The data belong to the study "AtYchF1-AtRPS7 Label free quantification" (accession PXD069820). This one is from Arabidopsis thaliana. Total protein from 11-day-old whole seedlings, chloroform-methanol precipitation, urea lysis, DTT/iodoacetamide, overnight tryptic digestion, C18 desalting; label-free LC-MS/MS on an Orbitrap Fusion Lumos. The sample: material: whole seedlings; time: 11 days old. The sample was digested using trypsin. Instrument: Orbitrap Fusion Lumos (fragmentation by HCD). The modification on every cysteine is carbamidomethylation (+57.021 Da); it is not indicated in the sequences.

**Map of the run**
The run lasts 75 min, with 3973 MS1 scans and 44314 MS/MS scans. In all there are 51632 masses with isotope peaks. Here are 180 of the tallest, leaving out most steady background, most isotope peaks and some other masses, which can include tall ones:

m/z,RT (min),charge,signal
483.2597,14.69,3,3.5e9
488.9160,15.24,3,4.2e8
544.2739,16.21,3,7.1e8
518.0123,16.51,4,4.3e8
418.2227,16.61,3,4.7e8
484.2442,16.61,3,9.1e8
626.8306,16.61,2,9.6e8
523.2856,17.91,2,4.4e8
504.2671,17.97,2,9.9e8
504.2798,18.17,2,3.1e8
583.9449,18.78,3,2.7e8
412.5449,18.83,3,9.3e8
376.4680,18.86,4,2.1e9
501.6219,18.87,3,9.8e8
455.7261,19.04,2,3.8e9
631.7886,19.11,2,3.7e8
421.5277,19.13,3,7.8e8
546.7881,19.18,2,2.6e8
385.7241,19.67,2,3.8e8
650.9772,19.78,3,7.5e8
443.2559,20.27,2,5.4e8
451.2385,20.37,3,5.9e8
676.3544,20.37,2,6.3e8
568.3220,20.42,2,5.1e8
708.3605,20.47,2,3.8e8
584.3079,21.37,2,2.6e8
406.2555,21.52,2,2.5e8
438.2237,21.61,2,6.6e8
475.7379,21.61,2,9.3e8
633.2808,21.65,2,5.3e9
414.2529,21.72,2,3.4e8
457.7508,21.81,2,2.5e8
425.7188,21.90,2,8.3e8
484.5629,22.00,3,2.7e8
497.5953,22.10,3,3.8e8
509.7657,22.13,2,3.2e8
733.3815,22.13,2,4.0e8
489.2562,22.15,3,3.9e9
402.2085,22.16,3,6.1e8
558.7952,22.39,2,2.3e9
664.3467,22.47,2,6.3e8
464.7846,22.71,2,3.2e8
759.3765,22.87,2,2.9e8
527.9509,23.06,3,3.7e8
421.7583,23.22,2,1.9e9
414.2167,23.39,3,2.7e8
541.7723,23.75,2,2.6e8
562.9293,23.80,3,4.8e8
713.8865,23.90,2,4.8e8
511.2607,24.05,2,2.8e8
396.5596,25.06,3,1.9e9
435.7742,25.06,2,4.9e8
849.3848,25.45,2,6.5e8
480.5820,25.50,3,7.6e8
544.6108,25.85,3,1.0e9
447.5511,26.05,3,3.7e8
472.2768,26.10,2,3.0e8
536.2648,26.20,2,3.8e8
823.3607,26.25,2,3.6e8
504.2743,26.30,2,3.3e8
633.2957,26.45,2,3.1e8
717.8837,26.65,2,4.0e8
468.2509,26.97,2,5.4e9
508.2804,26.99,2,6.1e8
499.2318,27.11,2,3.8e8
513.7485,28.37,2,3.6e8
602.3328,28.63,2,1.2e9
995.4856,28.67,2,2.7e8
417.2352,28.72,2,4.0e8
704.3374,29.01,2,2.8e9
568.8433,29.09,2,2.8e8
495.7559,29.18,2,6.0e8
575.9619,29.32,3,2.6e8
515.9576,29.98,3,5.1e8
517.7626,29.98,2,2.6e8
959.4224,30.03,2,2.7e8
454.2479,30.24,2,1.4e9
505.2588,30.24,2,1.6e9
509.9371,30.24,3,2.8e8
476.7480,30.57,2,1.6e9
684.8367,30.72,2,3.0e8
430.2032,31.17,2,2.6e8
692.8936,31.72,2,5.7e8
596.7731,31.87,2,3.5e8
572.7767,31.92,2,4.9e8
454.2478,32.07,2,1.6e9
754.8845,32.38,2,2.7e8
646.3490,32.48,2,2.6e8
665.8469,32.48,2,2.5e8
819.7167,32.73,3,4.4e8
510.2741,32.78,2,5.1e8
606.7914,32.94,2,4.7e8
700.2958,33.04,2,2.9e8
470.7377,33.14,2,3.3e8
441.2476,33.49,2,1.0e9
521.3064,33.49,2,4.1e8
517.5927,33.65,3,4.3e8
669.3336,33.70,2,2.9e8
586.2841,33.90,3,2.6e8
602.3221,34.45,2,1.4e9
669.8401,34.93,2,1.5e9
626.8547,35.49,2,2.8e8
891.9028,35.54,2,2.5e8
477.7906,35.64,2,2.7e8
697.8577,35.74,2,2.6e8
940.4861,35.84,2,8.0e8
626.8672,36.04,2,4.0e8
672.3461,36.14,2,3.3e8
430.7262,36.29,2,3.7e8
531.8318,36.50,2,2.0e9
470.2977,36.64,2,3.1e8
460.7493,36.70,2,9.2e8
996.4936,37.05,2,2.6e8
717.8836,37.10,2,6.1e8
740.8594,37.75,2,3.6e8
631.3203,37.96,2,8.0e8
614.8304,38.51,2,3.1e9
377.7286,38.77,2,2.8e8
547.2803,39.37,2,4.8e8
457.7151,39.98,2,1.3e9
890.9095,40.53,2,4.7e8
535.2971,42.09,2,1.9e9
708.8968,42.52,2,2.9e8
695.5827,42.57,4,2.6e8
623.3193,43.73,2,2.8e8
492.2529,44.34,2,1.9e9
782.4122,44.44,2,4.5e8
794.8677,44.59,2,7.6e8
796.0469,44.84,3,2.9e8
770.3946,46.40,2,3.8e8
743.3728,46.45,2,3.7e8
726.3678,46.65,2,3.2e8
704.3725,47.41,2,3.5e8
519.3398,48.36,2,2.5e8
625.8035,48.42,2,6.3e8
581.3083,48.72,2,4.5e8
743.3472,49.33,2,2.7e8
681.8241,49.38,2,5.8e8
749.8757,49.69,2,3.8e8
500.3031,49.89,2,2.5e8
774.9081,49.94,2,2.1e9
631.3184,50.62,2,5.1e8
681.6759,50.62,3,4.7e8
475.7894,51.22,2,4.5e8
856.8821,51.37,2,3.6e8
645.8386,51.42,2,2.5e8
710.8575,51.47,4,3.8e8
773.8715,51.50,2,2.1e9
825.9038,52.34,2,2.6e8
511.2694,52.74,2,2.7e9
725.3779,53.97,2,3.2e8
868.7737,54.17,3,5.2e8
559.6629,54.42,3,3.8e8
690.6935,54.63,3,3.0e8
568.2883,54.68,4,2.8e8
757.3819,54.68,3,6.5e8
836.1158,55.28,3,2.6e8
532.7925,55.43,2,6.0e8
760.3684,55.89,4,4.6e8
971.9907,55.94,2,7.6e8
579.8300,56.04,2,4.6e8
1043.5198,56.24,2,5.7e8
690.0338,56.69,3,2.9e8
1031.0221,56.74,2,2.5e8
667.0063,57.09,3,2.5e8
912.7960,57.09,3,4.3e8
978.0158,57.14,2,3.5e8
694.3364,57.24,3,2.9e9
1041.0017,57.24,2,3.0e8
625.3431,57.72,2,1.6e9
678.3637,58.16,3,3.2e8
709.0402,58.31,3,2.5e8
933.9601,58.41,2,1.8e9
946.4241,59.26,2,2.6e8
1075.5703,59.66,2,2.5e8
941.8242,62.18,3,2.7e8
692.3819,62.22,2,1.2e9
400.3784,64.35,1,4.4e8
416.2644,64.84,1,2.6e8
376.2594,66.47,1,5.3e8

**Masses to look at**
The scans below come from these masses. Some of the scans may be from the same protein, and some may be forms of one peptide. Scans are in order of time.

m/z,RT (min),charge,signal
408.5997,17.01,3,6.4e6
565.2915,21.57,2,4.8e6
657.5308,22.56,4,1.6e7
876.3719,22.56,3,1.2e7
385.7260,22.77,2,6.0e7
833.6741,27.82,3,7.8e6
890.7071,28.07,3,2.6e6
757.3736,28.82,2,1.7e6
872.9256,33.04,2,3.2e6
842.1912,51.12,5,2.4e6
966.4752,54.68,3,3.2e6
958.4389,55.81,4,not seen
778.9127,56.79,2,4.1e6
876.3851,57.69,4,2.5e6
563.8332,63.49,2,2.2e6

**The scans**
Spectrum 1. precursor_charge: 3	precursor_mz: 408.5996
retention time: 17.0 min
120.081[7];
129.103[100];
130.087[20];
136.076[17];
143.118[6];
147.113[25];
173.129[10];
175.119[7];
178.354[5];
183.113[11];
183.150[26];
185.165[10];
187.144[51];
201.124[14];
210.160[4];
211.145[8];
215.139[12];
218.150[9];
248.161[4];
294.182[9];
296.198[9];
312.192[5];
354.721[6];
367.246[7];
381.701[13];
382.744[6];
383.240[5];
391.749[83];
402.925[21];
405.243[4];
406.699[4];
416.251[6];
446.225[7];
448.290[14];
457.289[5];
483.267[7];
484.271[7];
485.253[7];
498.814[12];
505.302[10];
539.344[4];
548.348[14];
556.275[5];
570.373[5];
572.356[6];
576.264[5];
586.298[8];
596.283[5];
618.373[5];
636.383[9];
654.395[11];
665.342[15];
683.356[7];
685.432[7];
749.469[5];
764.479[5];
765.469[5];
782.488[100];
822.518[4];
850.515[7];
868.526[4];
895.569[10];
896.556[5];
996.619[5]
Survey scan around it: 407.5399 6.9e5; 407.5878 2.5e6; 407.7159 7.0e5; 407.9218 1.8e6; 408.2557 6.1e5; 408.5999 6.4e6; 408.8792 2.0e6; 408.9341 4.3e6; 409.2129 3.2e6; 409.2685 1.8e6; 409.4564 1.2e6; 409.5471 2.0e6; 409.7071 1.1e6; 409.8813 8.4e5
ID: KVTLPIRPATK
Chance of being right: 99%
Other candidates: none found
Source protein: ubiquitinyl hydrolase 1 (AT9943_LOCUS350, A0A7G2DRW9)
Ions assigned: 782.49 -> y7; 129.10 -> y1-H2O; 391.75 -> y7++; 187.14 -> int TL-CO; 147.11 -> y1; 402.93 -> precursor-NH3+++; 130.09 -> y1-NH3; 201.12 -> int VT; 548.35 -> y10++; 448.29 -> y8++; 498.81 -> y9++; 215.14 -> int TL; 183.11 -> int VT-H2O; 173.13 -> int VT-CO; 895.57 -> y8; 636.38 -> int PIRPAT; 211.15 -> b2-NH3; 685.43 -> y6; 367.25 -> int PIR; 416.25 -> y4; 382.74 -> y7-H2O++; 572.36 -> y5; 312.19 -> b3-NH3; 764.48 -> y7-H2O; 996.62 -> y9; 383.24 -> y7-NH3++; 765.47 -> y7-NH3; 248.16 -> y2; 210.16 -> b2-H2O

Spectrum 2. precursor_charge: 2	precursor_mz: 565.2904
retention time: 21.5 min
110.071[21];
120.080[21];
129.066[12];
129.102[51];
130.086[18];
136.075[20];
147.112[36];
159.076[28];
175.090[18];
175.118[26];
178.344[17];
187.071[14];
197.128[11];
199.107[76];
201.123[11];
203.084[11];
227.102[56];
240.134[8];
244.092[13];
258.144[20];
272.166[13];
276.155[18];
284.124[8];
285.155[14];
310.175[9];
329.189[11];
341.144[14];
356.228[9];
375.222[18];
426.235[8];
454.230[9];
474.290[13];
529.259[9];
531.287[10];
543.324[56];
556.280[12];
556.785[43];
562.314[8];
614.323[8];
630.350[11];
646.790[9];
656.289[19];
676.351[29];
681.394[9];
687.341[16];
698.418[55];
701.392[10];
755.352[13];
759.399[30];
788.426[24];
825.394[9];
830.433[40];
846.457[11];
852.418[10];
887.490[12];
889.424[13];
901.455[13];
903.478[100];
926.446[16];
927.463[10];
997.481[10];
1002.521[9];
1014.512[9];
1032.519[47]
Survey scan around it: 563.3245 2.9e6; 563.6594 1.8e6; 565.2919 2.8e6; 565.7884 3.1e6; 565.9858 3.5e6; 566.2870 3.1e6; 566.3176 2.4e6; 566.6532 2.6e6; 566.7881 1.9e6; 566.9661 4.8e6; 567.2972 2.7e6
ID: PEGGISDVVEK
Chance of being right: 99%
Other candidates: none found
Source protein: Calvin cycle protein CP12-2, chloroplastic (CP12-2, Q9LZP9)
Ions assigned: 903.48 -> y9; 199.11 -> a2; 227.10 -> b2; 129.10 -> y1-H2O; 1032.52 -> y10; 147.11 -> y1; 676.35 -> y6; 159.08 -> int EG-CO; 258.14 -> y2-H2O; 656.29 -> b7; 130.09 -> y1-NH3; 276.16 -> y2; 375.22 -> y3; 341.14 -> b4; 187.07 -> int EG; 755.35 -> b8; 244.09 -> int EGG; 474.29 -> y4; 556.28 -> precursor-H2O++; 201.12 -> int IS; 846.46 -> y8; 454.23 -> b5; 1014.51 -> y10-H2O; 284.12 -> b3; 426.24 -> a5

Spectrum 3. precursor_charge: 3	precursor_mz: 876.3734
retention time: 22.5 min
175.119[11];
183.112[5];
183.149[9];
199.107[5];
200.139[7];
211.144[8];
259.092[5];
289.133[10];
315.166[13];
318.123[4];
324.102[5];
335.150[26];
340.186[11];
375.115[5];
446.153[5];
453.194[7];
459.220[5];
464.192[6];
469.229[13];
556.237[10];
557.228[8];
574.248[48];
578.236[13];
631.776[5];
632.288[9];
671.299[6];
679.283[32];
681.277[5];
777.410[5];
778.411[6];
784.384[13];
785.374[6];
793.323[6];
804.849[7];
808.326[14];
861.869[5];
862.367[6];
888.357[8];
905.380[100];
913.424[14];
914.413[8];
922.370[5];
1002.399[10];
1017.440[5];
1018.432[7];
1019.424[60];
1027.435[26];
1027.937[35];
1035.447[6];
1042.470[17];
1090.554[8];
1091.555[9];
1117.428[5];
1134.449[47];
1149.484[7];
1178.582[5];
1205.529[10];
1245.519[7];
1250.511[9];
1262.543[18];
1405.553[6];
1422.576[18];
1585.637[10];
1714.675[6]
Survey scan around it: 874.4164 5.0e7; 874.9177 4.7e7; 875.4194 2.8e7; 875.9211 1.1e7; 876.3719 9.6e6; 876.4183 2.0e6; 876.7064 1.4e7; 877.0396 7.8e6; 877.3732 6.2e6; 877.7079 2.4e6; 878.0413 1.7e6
ID: KADGSDPLEEYCKDNPETNECR
Chance of being right: 99%
Other candidates: none found
Source protein: Calvin cycle protein CP12-2, chloroplastic (CP12-2, Q9LZP9)
Ions assigned: 905.38 -> y7; 1019.42 -> y8; 574.25 -> b6; 1134.45 -> y9; 1027.94 -> y16++ isotope; 679.28 -> y5; 335.15 -> y2; 1027.44 -> y16++; 1422.58 -> y11; 1262.54 -> y10; 1042.47 -> b10; 913.42 -> b9; 808.33 -> y6; 578.24 -> y4; 469.23 -> int PLEE; 784.38 -> b8; 315.17 -> b3; 340.19 -> int PLE; 175.12 -> y1; 289.13 -> int CK; 1205.53 -> b11; 1002.40 -> y8-NH3; 556.24 -> b6-H2O; 1585.64 -> y12; 183.15 -> int PL-CO; 211.14 -> int PL; 888.36 -> y7-NH3; 804.85 -> b14++; 200.14 -> b2; 1245.52 -> y10-NH3; 1018.43 -> y16-H2O++; 453.19 -> y7++; 862.37 -> b15++ isotope; 1405.55 -> y11-NH3; 793.32 -> y12++; 1714.68 -> y13; 464.19 -> y3; 671.30 -> b7; 631.78 -> y10++; 459.22 -> b5; 324.10 -> int YC; 922.37 -> y14++; 375.12 -> int DGSD; 1117.43 -> y9-NH3; 183.11 -> b2-NH3; 259.09 -> int EE; 861.87 -> b15++; 318.12 -> y2-NH3

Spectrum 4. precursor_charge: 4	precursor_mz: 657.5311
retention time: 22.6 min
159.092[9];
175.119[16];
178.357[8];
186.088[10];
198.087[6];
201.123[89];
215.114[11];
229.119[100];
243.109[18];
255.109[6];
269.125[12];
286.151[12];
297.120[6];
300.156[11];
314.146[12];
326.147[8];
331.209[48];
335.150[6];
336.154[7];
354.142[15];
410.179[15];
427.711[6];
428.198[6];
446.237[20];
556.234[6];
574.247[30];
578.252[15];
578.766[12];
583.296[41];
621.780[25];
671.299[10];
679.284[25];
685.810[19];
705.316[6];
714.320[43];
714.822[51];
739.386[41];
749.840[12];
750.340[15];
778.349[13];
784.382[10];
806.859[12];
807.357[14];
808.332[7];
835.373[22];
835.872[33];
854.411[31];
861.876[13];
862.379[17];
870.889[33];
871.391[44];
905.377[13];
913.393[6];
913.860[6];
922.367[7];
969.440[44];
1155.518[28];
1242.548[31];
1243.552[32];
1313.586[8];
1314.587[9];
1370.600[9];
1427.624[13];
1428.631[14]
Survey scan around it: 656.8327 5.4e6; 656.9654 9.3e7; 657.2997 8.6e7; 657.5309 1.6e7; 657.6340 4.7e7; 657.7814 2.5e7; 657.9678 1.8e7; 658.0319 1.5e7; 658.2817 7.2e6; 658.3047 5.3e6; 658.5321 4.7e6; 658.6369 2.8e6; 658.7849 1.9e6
The same neutral mass as scan 3, in a different charge state and at about the same time. Recurring here: scan 3's b8, b15++, y1, y2, y5, y6, y7 and y14++.
ID: KADGSDPLEEYCKDNPETNECR
Chance of being right: 90%
Other candidates: none found
Source protein: Calvin cycle protein CP12-2, chloroplastic (CP12-2, Q9LZP9)
Ions assigned: 574.25 -> b6; 679.28 -> y5; 862.38 -> b15++ isotope; 175.12 -> y1; 905.38 -> y7; 861.88 -> b15++; 784.38 -> b8; 671.30 -> b7; 808.33 -> y6; 336.15 -> b7++; 922.37 -> y14++; 913.86 -> y14-NH3++; 335.15 -> y2; 556.23 -> b6-H2O

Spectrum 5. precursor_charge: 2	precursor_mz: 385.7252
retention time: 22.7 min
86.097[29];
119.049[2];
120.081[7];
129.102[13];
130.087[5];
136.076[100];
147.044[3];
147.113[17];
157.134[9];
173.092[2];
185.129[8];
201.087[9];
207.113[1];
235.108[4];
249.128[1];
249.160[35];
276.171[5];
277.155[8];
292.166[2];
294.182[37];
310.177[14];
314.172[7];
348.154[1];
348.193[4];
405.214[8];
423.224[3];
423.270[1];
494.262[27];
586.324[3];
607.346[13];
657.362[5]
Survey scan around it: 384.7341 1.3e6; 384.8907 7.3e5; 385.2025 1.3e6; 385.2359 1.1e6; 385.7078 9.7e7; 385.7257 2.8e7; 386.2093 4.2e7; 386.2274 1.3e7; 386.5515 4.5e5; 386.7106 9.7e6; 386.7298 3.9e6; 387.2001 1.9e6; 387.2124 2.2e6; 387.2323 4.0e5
ID: LANLDPK
Chance of being right: 55%
Other candidates: LAVEGPGK (confidence 10%)
More than one peptide fits the precursor and some of the fragments.
Source protein: hypothetical protein (AT9943_LOCUS5793, A0A7G2E5H3), if the peptide is right
Ions assigned (best match): 86.10 -> imm. L/I; 147.11 -> y1; 129.10 -> y1-H2O; 157.13 -> a2; 185.13 -> b2; 130.09 -> y1-NH3; 657.36 -> y6; 586.32 -> y5

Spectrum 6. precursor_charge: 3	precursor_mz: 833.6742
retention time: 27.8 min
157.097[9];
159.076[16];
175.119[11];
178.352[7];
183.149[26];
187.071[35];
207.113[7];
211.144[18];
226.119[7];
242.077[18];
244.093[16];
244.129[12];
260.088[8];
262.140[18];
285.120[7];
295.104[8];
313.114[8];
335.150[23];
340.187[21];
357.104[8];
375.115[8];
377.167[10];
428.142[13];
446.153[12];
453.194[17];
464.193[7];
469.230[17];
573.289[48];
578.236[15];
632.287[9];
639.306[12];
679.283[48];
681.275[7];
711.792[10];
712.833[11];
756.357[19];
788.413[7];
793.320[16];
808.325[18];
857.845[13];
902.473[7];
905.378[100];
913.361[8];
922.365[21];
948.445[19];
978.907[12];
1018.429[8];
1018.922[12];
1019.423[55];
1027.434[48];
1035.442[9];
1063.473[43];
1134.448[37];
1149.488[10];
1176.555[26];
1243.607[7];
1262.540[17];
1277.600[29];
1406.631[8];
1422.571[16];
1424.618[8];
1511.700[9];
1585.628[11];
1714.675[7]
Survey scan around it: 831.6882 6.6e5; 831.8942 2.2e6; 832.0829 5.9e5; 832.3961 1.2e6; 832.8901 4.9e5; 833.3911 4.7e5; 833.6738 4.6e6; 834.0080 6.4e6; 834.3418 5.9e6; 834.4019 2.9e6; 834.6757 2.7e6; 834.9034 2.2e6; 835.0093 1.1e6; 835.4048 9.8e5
Compared with scan 4, the neutral mass is about 128.09 Da lighter. The peaks in common include that scan's y1, y2, y5, y6, y7 and y14++. Moved by the same mass: scan 4's b6 to 446.15 (b5 here).
ID: ADGSDPLEEYCKDNPETNECR
Chance of being right: 99%
Other candidates: none found
Source protein: Calvin cycle protein CP12-2, chloroplastic (CP12-2, Q9LZP9)
Ions assigned: 905.38 -> y7; 1019.42 -> y8; 1027.43 -> y16++; 679.28 -> y5; 1134.45 -> y9; 187.07 -> b2; 183.15 -> int PL-CO; 335.15 -> y2; 922.37 -> y14++; 340.19 -> int PLE; 211.14 -> int PL; 808.33 -> y6; 242.08 -> int DGS-H2O; 469.23 -> int PLEE; 453.19 -> y7++; 1262.54 -> y10; 793.32 -> y12++; 1422.57 -> y11; 244.09 -> b3; 159.08 -> a2; 578.24 -> y4; 428.14 -> b5-H2O; 857.85 -> y13++; 446.15 -> b5; 1018.92 -> y16-NH3++; 978.91 -> y15++; 1585.63 -> y12; 175.12 -> y1; 711.79 -> y11++; 260.09 -> int DGS; 375.12 -> int DGSD; 913.36 -> y14-H2O++; 313.11 -> b4-H2O; 464.19 -> y3; 1714.68 -> y13
Further peaks fit a co-eluting peptide: GVSFTIDCSKPVDDK (2+, m/z 834.40): 157.10 -> b2; 244.13 -> b3; 262.14 -> y2; 377.17 -> y3; 573.29 -> y5; 788.41 -> y7; 948.45 -> y8; 1063.47 -> y9; 1176.56 -> y10; 1277.60 -> y11; 1511.70 -> y13

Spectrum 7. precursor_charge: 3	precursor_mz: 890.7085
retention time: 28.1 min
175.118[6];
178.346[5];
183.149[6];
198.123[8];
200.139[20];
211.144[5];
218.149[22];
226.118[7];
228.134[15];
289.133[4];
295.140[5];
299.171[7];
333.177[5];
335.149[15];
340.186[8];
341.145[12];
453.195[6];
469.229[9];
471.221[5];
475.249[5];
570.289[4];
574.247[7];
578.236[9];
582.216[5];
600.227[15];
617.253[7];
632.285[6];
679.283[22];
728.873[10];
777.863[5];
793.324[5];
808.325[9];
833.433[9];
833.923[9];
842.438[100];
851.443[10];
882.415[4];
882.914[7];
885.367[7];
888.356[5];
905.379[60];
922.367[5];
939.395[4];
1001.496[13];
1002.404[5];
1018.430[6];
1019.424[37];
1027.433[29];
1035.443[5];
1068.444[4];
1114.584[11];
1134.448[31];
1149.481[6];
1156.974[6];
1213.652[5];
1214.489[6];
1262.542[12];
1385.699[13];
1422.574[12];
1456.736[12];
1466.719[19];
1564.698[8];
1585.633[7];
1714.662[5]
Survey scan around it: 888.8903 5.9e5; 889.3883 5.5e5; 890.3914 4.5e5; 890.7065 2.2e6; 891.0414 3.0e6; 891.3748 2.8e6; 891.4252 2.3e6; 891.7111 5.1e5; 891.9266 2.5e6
Against scan 3, the neutral mass is about 43.01 Da heavier. Recurring here: scan 3's y8, y9, y10, y11, y12, y12++, y14++ and y16++. Shifted by that mass: that scan's b6 to 617.25.
ID: [+43.0058]-KADGSDPLEEYCKDNPETNECR
Chance of being right: 90%
Other candidates: none found
Source protein: Calvin cycle protein CP12-2, chloroplastic (CP12-2, Q9LZP9)
Ions assigned: 905.38 -> y7; 1019.42 -> y8; 1134.45 -> y9; 1027.43 -> y16++; 679.28 -> y5; 335.15 -> y2; 600.23 -> b6-NH3; 341.15 -> b3-NH3; 1262.54 -> y10; 1422.57 -> y11; 469.23 -> int PLEE; 808.33 -> y6; 578.24 -> y4; 340.19 -> int PLE; 1585.63 -> y12; 617.25 -> b6; 226.12 -> b2-NH3; 183.15 -> int PL-CO; 453.20 -> y7++; 1214.49 -> y20++; 175.12 -> y1; 1156.97 -> y19++; 1018.43 -> y16-H2O++; 211.14 -> int PL; 922.37 -> y14++; 888.36 -> y7-NH3; 1002.40 -> y8-NH3; 793.32 -> y12++; 289.13 -> int CK; 1068.44 -> b10-NH3

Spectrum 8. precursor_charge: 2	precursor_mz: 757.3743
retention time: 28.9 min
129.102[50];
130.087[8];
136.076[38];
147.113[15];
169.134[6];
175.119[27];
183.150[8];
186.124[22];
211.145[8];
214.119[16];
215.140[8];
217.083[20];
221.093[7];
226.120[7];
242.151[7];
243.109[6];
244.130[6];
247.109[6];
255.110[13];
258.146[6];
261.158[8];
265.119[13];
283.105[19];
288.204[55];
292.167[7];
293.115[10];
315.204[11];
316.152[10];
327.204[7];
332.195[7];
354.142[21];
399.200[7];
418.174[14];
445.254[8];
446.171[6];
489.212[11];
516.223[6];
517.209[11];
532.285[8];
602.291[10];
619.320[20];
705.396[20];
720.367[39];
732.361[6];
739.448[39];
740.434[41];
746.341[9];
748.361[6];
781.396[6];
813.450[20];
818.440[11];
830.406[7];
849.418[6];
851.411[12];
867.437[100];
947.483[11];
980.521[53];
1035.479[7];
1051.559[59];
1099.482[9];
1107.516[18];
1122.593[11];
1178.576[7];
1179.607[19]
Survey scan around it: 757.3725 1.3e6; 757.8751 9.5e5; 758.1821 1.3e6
ID: YGNGAAIFTSSGAAAR
Chance of being right: 99%
Other candidates: none found
Source protein: Methylmalonate-semialdehyde dehydrogenase [acylating], mitochondrial (ALDH6B2, Q0WM29)
Ions assigned: 867.44 -> y9; 1051.56 -> y11; 980.52 -> y10; 720.37 -> y8; 136.08 -> imm. Y; 175.12 -> y1; 619.32 -> y7; 1179.61 -> y13; 214.12 -> int AAA; 517.21 -> b6-NH3; 1122.59 -> y12; 602.29 -> y7-NH3; 532.29 -> y6; 445.25 -> y5; 221.09 -> b2; 446.17 -> b5-NH3; 243.11 -> int NGA; 849.42 -> y9-H2O; 516.22 -> b6-H2O

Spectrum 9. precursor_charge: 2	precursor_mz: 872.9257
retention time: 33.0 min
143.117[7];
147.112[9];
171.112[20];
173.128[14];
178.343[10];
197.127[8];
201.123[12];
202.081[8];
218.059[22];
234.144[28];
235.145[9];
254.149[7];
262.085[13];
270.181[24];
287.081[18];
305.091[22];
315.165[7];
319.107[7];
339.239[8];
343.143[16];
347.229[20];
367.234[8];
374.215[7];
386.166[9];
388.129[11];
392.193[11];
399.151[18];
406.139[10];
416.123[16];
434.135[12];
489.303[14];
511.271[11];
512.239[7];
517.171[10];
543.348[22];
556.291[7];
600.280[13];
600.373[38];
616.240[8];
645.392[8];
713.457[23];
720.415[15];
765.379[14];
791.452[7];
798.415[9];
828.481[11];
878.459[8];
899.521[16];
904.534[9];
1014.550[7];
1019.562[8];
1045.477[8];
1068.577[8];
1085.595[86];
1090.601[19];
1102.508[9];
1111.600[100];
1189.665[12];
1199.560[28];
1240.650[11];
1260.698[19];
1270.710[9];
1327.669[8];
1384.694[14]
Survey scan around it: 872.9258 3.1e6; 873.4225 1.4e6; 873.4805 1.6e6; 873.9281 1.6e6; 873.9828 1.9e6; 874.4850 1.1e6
ID: VTCGSEPDADLGPVISK
Chance of being right: 99%
Other candidates: none found
Source protein: Methylmalonate-semialdehyde dehydrogenase [acylating], mitochondrial (ALDH6B2, Q0WM29)
Ions assigned: 1111.60 -> y11; 600.37 -> y6; 234.14 -> y2; 713.46 -> y7; 305.09 -> int CGS; 543.35 -> y5; 347.23 -> y3; 399.15 -> int PDAD; 287.08 -> int CGS-H2O; 899.52 -> y9; 343.14 -> b3-H2O; 1384.69 -> y14; 173.13 -> a2; 201.12 -> b2; 434.14 -> int CGSE; 828.48 -> y8; 1240.65 -> y12; 406.14 -> int TCGS; 147.11 -> y1; 616.24 -> b6-H2O; 367.23 -> int LGPV; 1327.67 -> y13; 254.15 -> int GPV; 1014.55 -> y10; 319.11 -> int TCG

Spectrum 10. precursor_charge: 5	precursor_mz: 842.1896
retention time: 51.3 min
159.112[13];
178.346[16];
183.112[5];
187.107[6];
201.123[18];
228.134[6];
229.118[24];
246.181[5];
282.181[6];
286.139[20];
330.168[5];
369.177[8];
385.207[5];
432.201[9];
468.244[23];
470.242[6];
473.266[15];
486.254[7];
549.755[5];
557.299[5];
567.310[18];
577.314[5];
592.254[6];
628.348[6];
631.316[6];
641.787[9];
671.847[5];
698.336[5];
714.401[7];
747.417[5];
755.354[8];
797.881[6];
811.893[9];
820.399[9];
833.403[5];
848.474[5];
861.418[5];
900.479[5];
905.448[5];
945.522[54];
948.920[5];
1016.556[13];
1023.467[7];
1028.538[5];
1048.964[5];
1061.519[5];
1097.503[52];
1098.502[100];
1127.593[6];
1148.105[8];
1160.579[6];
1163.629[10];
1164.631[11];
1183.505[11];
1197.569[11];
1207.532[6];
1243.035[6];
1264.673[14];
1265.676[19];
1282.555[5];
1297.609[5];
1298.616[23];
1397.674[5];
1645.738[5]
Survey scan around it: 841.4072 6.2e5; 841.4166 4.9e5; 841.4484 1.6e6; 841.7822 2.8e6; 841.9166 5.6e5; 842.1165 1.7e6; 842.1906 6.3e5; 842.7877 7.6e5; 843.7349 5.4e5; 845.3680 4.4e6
ID: SVEEAQEHAELTSHSNFAESTEAVLNLVCTTCTKPCR isolated at M+1
Chance of being right: 90%
Other candidates: none found
Source protein: ubiquitinyl hydrolase 1 (AT9943_LOCUS350, A0A7G2DRW9)
Ions assigned: 159.11 -> a2; 1183.51 -> y9; 811.89 -> y13++; 432.20 -> y3; 641.79 -> y10++; 755.35 -> y12++; 1023.47 -> y8; 1207.53 -> b22++; 187.11 -> b2; 1243.04 -> b23++; 592.25 -> y9++; 1282.56 -> y10; 948.92 -> b17++; 1048.96 -> b19++; 698.34 -> y11++; 1297.61 -> y34+++; 861.42 -> y14++

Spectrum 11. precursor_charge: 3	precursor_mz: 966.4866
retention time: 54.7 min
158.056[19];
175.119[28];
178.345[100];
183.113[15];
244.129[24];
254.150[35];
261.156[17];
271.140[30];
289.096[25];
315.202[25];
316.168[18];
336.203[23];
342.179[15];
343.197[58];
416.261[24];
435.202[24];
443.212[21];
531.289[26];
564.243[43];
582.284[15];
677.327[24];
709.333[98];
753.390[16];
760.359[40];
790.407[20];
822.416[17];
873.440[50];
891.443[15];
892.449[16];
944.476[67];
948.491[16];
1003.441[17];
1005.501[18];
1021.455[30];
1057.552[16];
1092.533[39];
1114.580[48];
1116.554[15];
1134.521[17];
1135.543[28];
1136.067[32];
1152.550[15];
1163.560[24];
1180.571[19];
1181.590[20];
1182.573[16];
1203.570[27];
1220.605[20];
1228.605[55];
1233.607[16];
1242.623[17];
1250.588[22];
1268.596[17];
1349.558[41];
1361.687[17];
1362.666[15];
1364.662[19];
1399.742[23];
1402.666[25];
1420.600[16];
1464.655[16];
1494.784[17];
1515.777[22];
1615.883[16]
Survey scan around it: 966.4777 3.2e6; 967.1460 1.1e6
ID: VVHLVNSTSDESLLCQGLALNDDLQR isolated at M+1
Chance of being right: 98%
Other candidates: none found
Source protein: TOM1-like protein 9 (TOL9, Q8L860)
Ions assigned: 944.48 -> y8; 873.44 -> y7; 1114.58 -> y10; 760.36 -> y6; 175.12 -> y1; 531.29 -> y4; 1402.67 -> y12; 416.26 -> y3; 1163.56 -> b11-H2O; 336.20 -> b3; 1250.59 -> b12-H2O; 1515.78 -> y13; 1181.59 -> b11; 1364.66 -> b13-NH3; 1268.60 -> b12; 1361.69 -> b25++; 1242.62 -> y11; 1494.78 -> b14; 1057.55 -> y9; 582.28 -> b11-H2O++

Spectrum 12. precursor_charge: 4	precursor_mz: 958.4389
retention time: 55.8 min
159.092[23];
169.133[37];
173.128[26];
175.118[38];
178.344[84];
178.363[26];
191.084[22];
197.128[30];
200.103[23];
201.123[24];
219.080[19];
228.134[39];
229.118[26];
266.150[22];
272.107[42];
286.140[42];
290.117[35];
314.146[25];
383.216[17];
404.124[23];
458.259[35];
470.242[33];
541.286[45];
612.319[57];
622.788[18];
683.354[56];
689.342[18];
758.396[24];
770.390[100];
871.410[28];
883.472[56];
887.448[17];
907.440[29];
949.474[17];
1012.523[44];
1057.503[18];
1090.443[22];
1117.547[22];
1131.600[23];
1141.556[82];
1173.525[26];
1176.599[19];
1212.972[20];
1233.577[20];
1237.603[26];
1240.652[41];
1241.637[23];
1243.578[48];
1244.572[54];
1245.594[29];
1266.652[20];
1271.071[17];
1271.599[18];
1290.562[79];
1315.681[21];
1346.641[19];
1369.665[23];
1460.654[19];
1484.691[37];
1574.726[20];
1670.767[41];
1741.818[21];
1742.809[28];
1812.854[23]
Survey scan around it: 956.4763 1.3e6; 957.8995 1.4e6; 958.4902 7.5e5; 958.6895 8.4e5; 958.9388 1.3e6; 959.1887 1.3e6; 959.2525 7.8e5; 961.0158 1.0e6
ID: SIKEAQETCAGDPVSGECVAAWDEVEELSAAASHAR
Chance of being right: 99%
Other candidates: none found
Source protein: Calvin cycle protein CP12-2, chloroplastic (CP12-2, Q9LZP9)
Ions assigned: 770.39 -> y8; 1141.56 -> y11; 1290.56 -> b12; 612.32 -> y6; 683.35 -> y7; 883.47 -> y9; 541.29 -> y5; 1012.52 -> y10; 1670.77 -> y15; 175.12 -> y1; 1484.69 -> y14; 169.13 -> int PV-CO; 458.26 -> b4; 470.24 -> y4; 197.13 -> int PV; 1742.81 -> y16 isotope; 871.41 -> y16++; 229.12 -> int EV; 173.13 -> a2; 201.12 -> b2; 159.09 -> imm. W; 1812.85 -> y17; 200.10 -> int AQ; 404.12 -> int CAGD; 1369.67 -> y13; 1741.82 -> y16; 383.22 -> y3; 887.45 -> b8; 1271.07 -> y24++

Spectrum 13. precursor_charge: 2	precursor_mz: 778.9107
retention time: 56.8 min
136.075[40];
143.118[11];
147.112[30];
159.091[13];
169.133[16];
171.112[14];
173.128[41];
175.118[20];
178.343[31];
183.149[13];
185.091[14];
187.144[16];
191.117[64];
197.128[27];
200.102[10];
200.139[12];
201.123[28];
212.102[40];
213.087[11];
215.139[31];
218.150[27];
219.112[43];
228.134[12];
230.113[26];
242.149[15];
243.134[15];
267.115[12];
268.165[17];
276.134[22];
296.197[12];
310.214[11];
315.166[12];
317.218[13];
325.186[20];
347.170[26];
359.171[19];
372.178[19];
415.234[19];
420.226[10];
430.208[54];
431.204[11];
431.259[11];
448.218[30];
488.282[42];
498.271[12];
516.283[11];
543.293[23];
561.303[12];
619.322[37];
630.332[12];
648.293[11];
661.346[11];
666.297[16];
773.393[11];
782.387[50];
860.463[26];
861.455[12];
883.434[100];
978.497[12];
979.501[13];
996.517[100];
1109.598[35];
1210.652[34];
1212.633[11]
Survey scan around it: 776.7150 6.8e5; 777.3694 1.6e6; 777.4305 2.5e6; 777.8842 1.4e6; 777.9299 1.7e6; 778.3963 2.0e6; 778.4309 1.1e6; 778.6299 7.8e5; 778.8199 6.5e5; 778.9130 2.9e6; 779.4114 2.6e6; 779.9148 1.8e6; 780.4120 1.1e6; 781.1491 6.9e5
ID: AFQTLLTYMGNVAK
Chance of being right: 99%
Other candidates: none found
Source protein: ubiquitinyl hydrolase 1 (AT9943_LOCUS350, A0A7G2DRW9)
Ions assigned: 883.43 -> y8; 996.52 -> y9; 191.12 -> a2; 430.21 -> b4-H2O; 782.39 -> y7; 219.11 -> b2; 488.28 -> y5; 136.08 -> imm. Y; 212.10 -> int QT-H2O; 619.32 -> y6; 1109.60 -> y10; 1210.65 -> y11; 215.14 -> int TL; 147.11 -> y1; 448.22 -> b4; 201.12 -> y2-NH3; 197.13 -> int TL-H2O; 218.15 -> y2; 347.17 -> b3; 230.11 -> int QT; 543.29 -> b5-H2O; 276.13 -> int FQ; 187.14 -> int TL-CO; 171.11 -> int VA; 317.22 -> y3; 561.30 -> b5; 200.14 -> y2-H2O; 661.35 -> y12-NH3++; 143.12 -> int VA-CO; 431.26 -> y4; 420.23 -> a4

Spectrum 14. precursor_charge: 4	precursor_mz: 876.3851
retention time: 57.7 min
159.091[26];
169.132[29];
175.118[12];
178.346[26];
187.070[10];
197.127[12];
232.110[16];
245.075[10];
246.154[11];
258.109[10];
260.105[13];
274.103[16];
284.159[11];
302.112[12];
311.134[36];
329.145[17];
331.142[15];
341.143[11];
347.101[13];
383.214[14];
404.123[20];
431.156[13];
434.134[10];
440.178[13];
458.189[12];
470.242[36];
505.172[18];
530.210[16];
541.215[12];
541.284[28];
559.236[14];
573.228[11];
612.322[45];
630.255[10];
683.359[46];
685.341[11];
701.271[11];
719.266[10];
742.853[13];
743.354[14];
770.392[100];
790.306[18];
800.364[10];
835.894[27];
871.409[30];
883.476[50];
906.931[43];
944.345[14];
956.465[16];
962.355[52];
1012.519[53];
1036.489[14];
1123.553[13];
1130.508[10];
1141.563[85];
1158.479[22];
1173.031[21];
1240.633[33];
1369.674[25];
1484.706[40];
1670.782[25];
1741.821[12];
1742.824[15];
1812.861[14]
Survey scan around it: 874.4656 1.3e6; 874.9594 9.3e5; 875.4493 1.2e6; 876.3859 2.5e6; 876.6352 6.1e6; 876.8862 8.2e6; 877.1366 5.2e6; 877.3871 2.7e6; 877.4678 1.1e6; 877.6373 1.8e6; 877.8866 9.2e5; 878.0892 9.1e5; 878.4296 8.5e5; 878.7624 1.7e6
Compared with scan 12, the neutral mass is about 328.22 Da lighter. The peaks in common include that scan's y10, y11, y13, y14, y15, y16, y16++ and y17. Shifted by that mass: that scan's b8 to 559.24 (b5 here), b12 to 962.36 (b9 here).
ID: EAQETCAGDPVSGECVAAWDEVEELSAAASHAR
Chance of being right: 99%
Other candidates: none found
Source protein: Calvin cycle protein CP12-2, chloroplastic (CP12-2, Q9LZP9)
Ions assigned: 770.39 -> y8; 1141.56 -> y11; 1012.52 -> y10; 962.36 -> b9; 883.48 -> y9; 683.36 -> y7; 612.32 -> y6; 906.93 -> y17++; 1484.71 -> y14; 311.13 -> b3-H2O; 1240.63 -> y12; 871.41 -> y16++; 169.13 -> int PV-CO; 541.28 -> y5; 835.89 -> y15++; 159.09 -> imm. W; 1369.67 -> y13; 1670.78 -> y15; 1158.48 -> b11; 1173.03 -> y22++; 404.12 -> int CAGD; 790.31 -> b7; 329.15 -> b3; 274.10 -> int SGE; 956.47 -> y18++; 232.11 -> int CV-CO; 1742.82 -> y16 isotope; 331.14 -> int CVA; 559.24 -> b5; 1812.86 -> y17; 383.21 -> y3; 944.35 -> b9-H2O; 743.35 -> y14++ isotope; 1036.49 -> y19++; 742.85 -> y14++; 440.18 -> b4-H2O; 260.11 -> int CV; 1123.55 -> y11-H2O; 347.10 -> int GEC; 431.16 -> int WDE; 175.12 -> y1; 1741.82 -> y16; 197.13 -> int PV; 302.11 -> int WD; 458.19 -> b4; 246.15 -> y2; 284.16 -> int PVS; 685.34 -> y13++; 341.14 -> int AGDP; 434.13 -> int SGEC; 245.08 -> int DE; 630.26 -> int PVSGEC; 719.27 -> b6; 187.07 -> int GE; 258.11 -> int QE

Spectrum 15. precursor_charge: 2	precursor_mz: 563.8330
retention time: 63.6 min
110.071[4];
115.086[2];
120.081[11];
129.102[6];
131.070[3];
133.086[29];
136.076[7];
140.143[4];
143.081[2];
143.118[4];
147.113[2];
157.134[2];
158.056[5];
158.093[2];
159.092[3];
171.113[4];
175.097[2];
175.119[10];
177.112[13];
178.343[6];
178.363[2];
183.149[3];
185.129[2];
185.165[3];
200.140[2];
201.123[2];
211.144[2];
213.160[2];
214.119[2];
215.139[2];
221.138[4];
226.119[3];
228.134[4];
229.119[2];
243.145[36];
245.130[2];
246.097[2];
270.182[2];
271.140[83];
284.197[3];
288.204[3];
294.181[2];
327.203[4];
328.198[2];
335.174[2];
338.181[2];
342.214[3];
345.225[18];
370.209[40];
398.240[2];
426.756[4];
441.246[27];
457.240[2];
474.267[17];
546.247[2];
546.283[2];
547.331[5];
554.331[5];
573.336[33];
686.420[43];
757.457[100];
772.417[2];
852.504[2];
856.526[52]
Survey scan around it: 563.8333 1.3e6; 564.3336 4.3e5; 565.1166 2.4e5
ID: LSGPKAVEVAR
Chance of being right: 60%
Other candidates: none found
Source protein: hypothetical protein (AT9943_LOCUS5793, A0A7G2E5H3), if the peptide is right
Ions assigned: 573.34 -> y5; 345.23 -> y3; 474.27 -> y4; 175.12 -> y1; 554.33 -> b6; 327.20 -> b7++; 201.12 -> b2; 158.09 -> y1-NH3; 457.24 -> y4-NH3; 328.20 -> y3-NH3

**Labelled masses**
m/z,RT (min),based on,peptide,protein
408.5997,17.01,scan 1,KVTLPIRPATK,ubiquitinyl hydrolase 1 (A0A7G2DRW9)
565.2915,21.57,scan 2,PEGGISDVVEK,CP12-2
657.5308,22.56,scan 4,KADGSDPLEEYCKDNPETNECR,CP12-2
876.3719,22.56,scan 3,KADGSDPLEEYCKDNPETNECR,CP12-2
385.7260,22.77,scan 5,LANLDPK (uncertain),"hypothetical protein (A0A7G2E5H3), if the peptide is right"
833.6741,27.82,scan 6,ADGSDPLEEYCKDNPETNECR,CP12-2
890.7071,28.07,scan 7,[+43.0058]-KADGSDPLEEYCKDNPETNECR,CP12-2
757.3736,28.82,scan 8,YGNGAAIFTSSGAAAR,ALDH6B2
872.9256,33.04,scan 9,VTCGSEPDADLGPVISK,ALDH6B2
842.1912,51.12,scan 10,SVEEAQEHAELTSHSNFAESTEAVLNLVCTTCTKPCR isolated at M+1,ubiquitinyl hydrolase 1 (A0A7G2DRW9)
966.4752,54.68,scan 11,VVHLVNSTSDESLLCQGLALNDDLQR isolated at M+1,TOL9
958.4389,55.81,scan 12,SIKEAQETCAGDPVSGECVAAWDEVEELSAAASHAR,CP12-2
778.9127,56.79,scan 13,AFQTLLTYMGNVAK,ubiquitinyl hydrolase 1 (A0A7G2DRW9)
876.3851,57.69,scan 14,EAQETCAGDPVSGECVAAWDEVEELSAAASHAR,CP12-2
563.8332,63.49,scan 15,LSGPKAVEVAR (uncertain),"hypothetical protein (A0A7G2E5H3), if the peptide is right"

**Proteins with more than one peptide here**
- Scans 1, 10 and 13: 3 peptides of ubiquitinyl hydrolase 1 (AT9943_LOCUS350, A0A7G2DRW9). These scans cover residues 1024-1060, 1296-1306 and 1331-1344 of its 1420 residues.
- Scans 2, 3, 4, 6, 7, 12 and 14: 5 peptides of Calvin cycle protein CP12-2, chloroplastic (CP12-2, Q9LZP9). These scans cover residues 56-102 and 106-127 of its 131 residues.
- Scans 8 and 9: 2 peptides of Methylmalonate-semialdehyde dehydrogenase [acylating], mitochondrial (ALDH6B2, Q0WM29). These scans cover residues 419-435 and 517-532 of its 607 residues.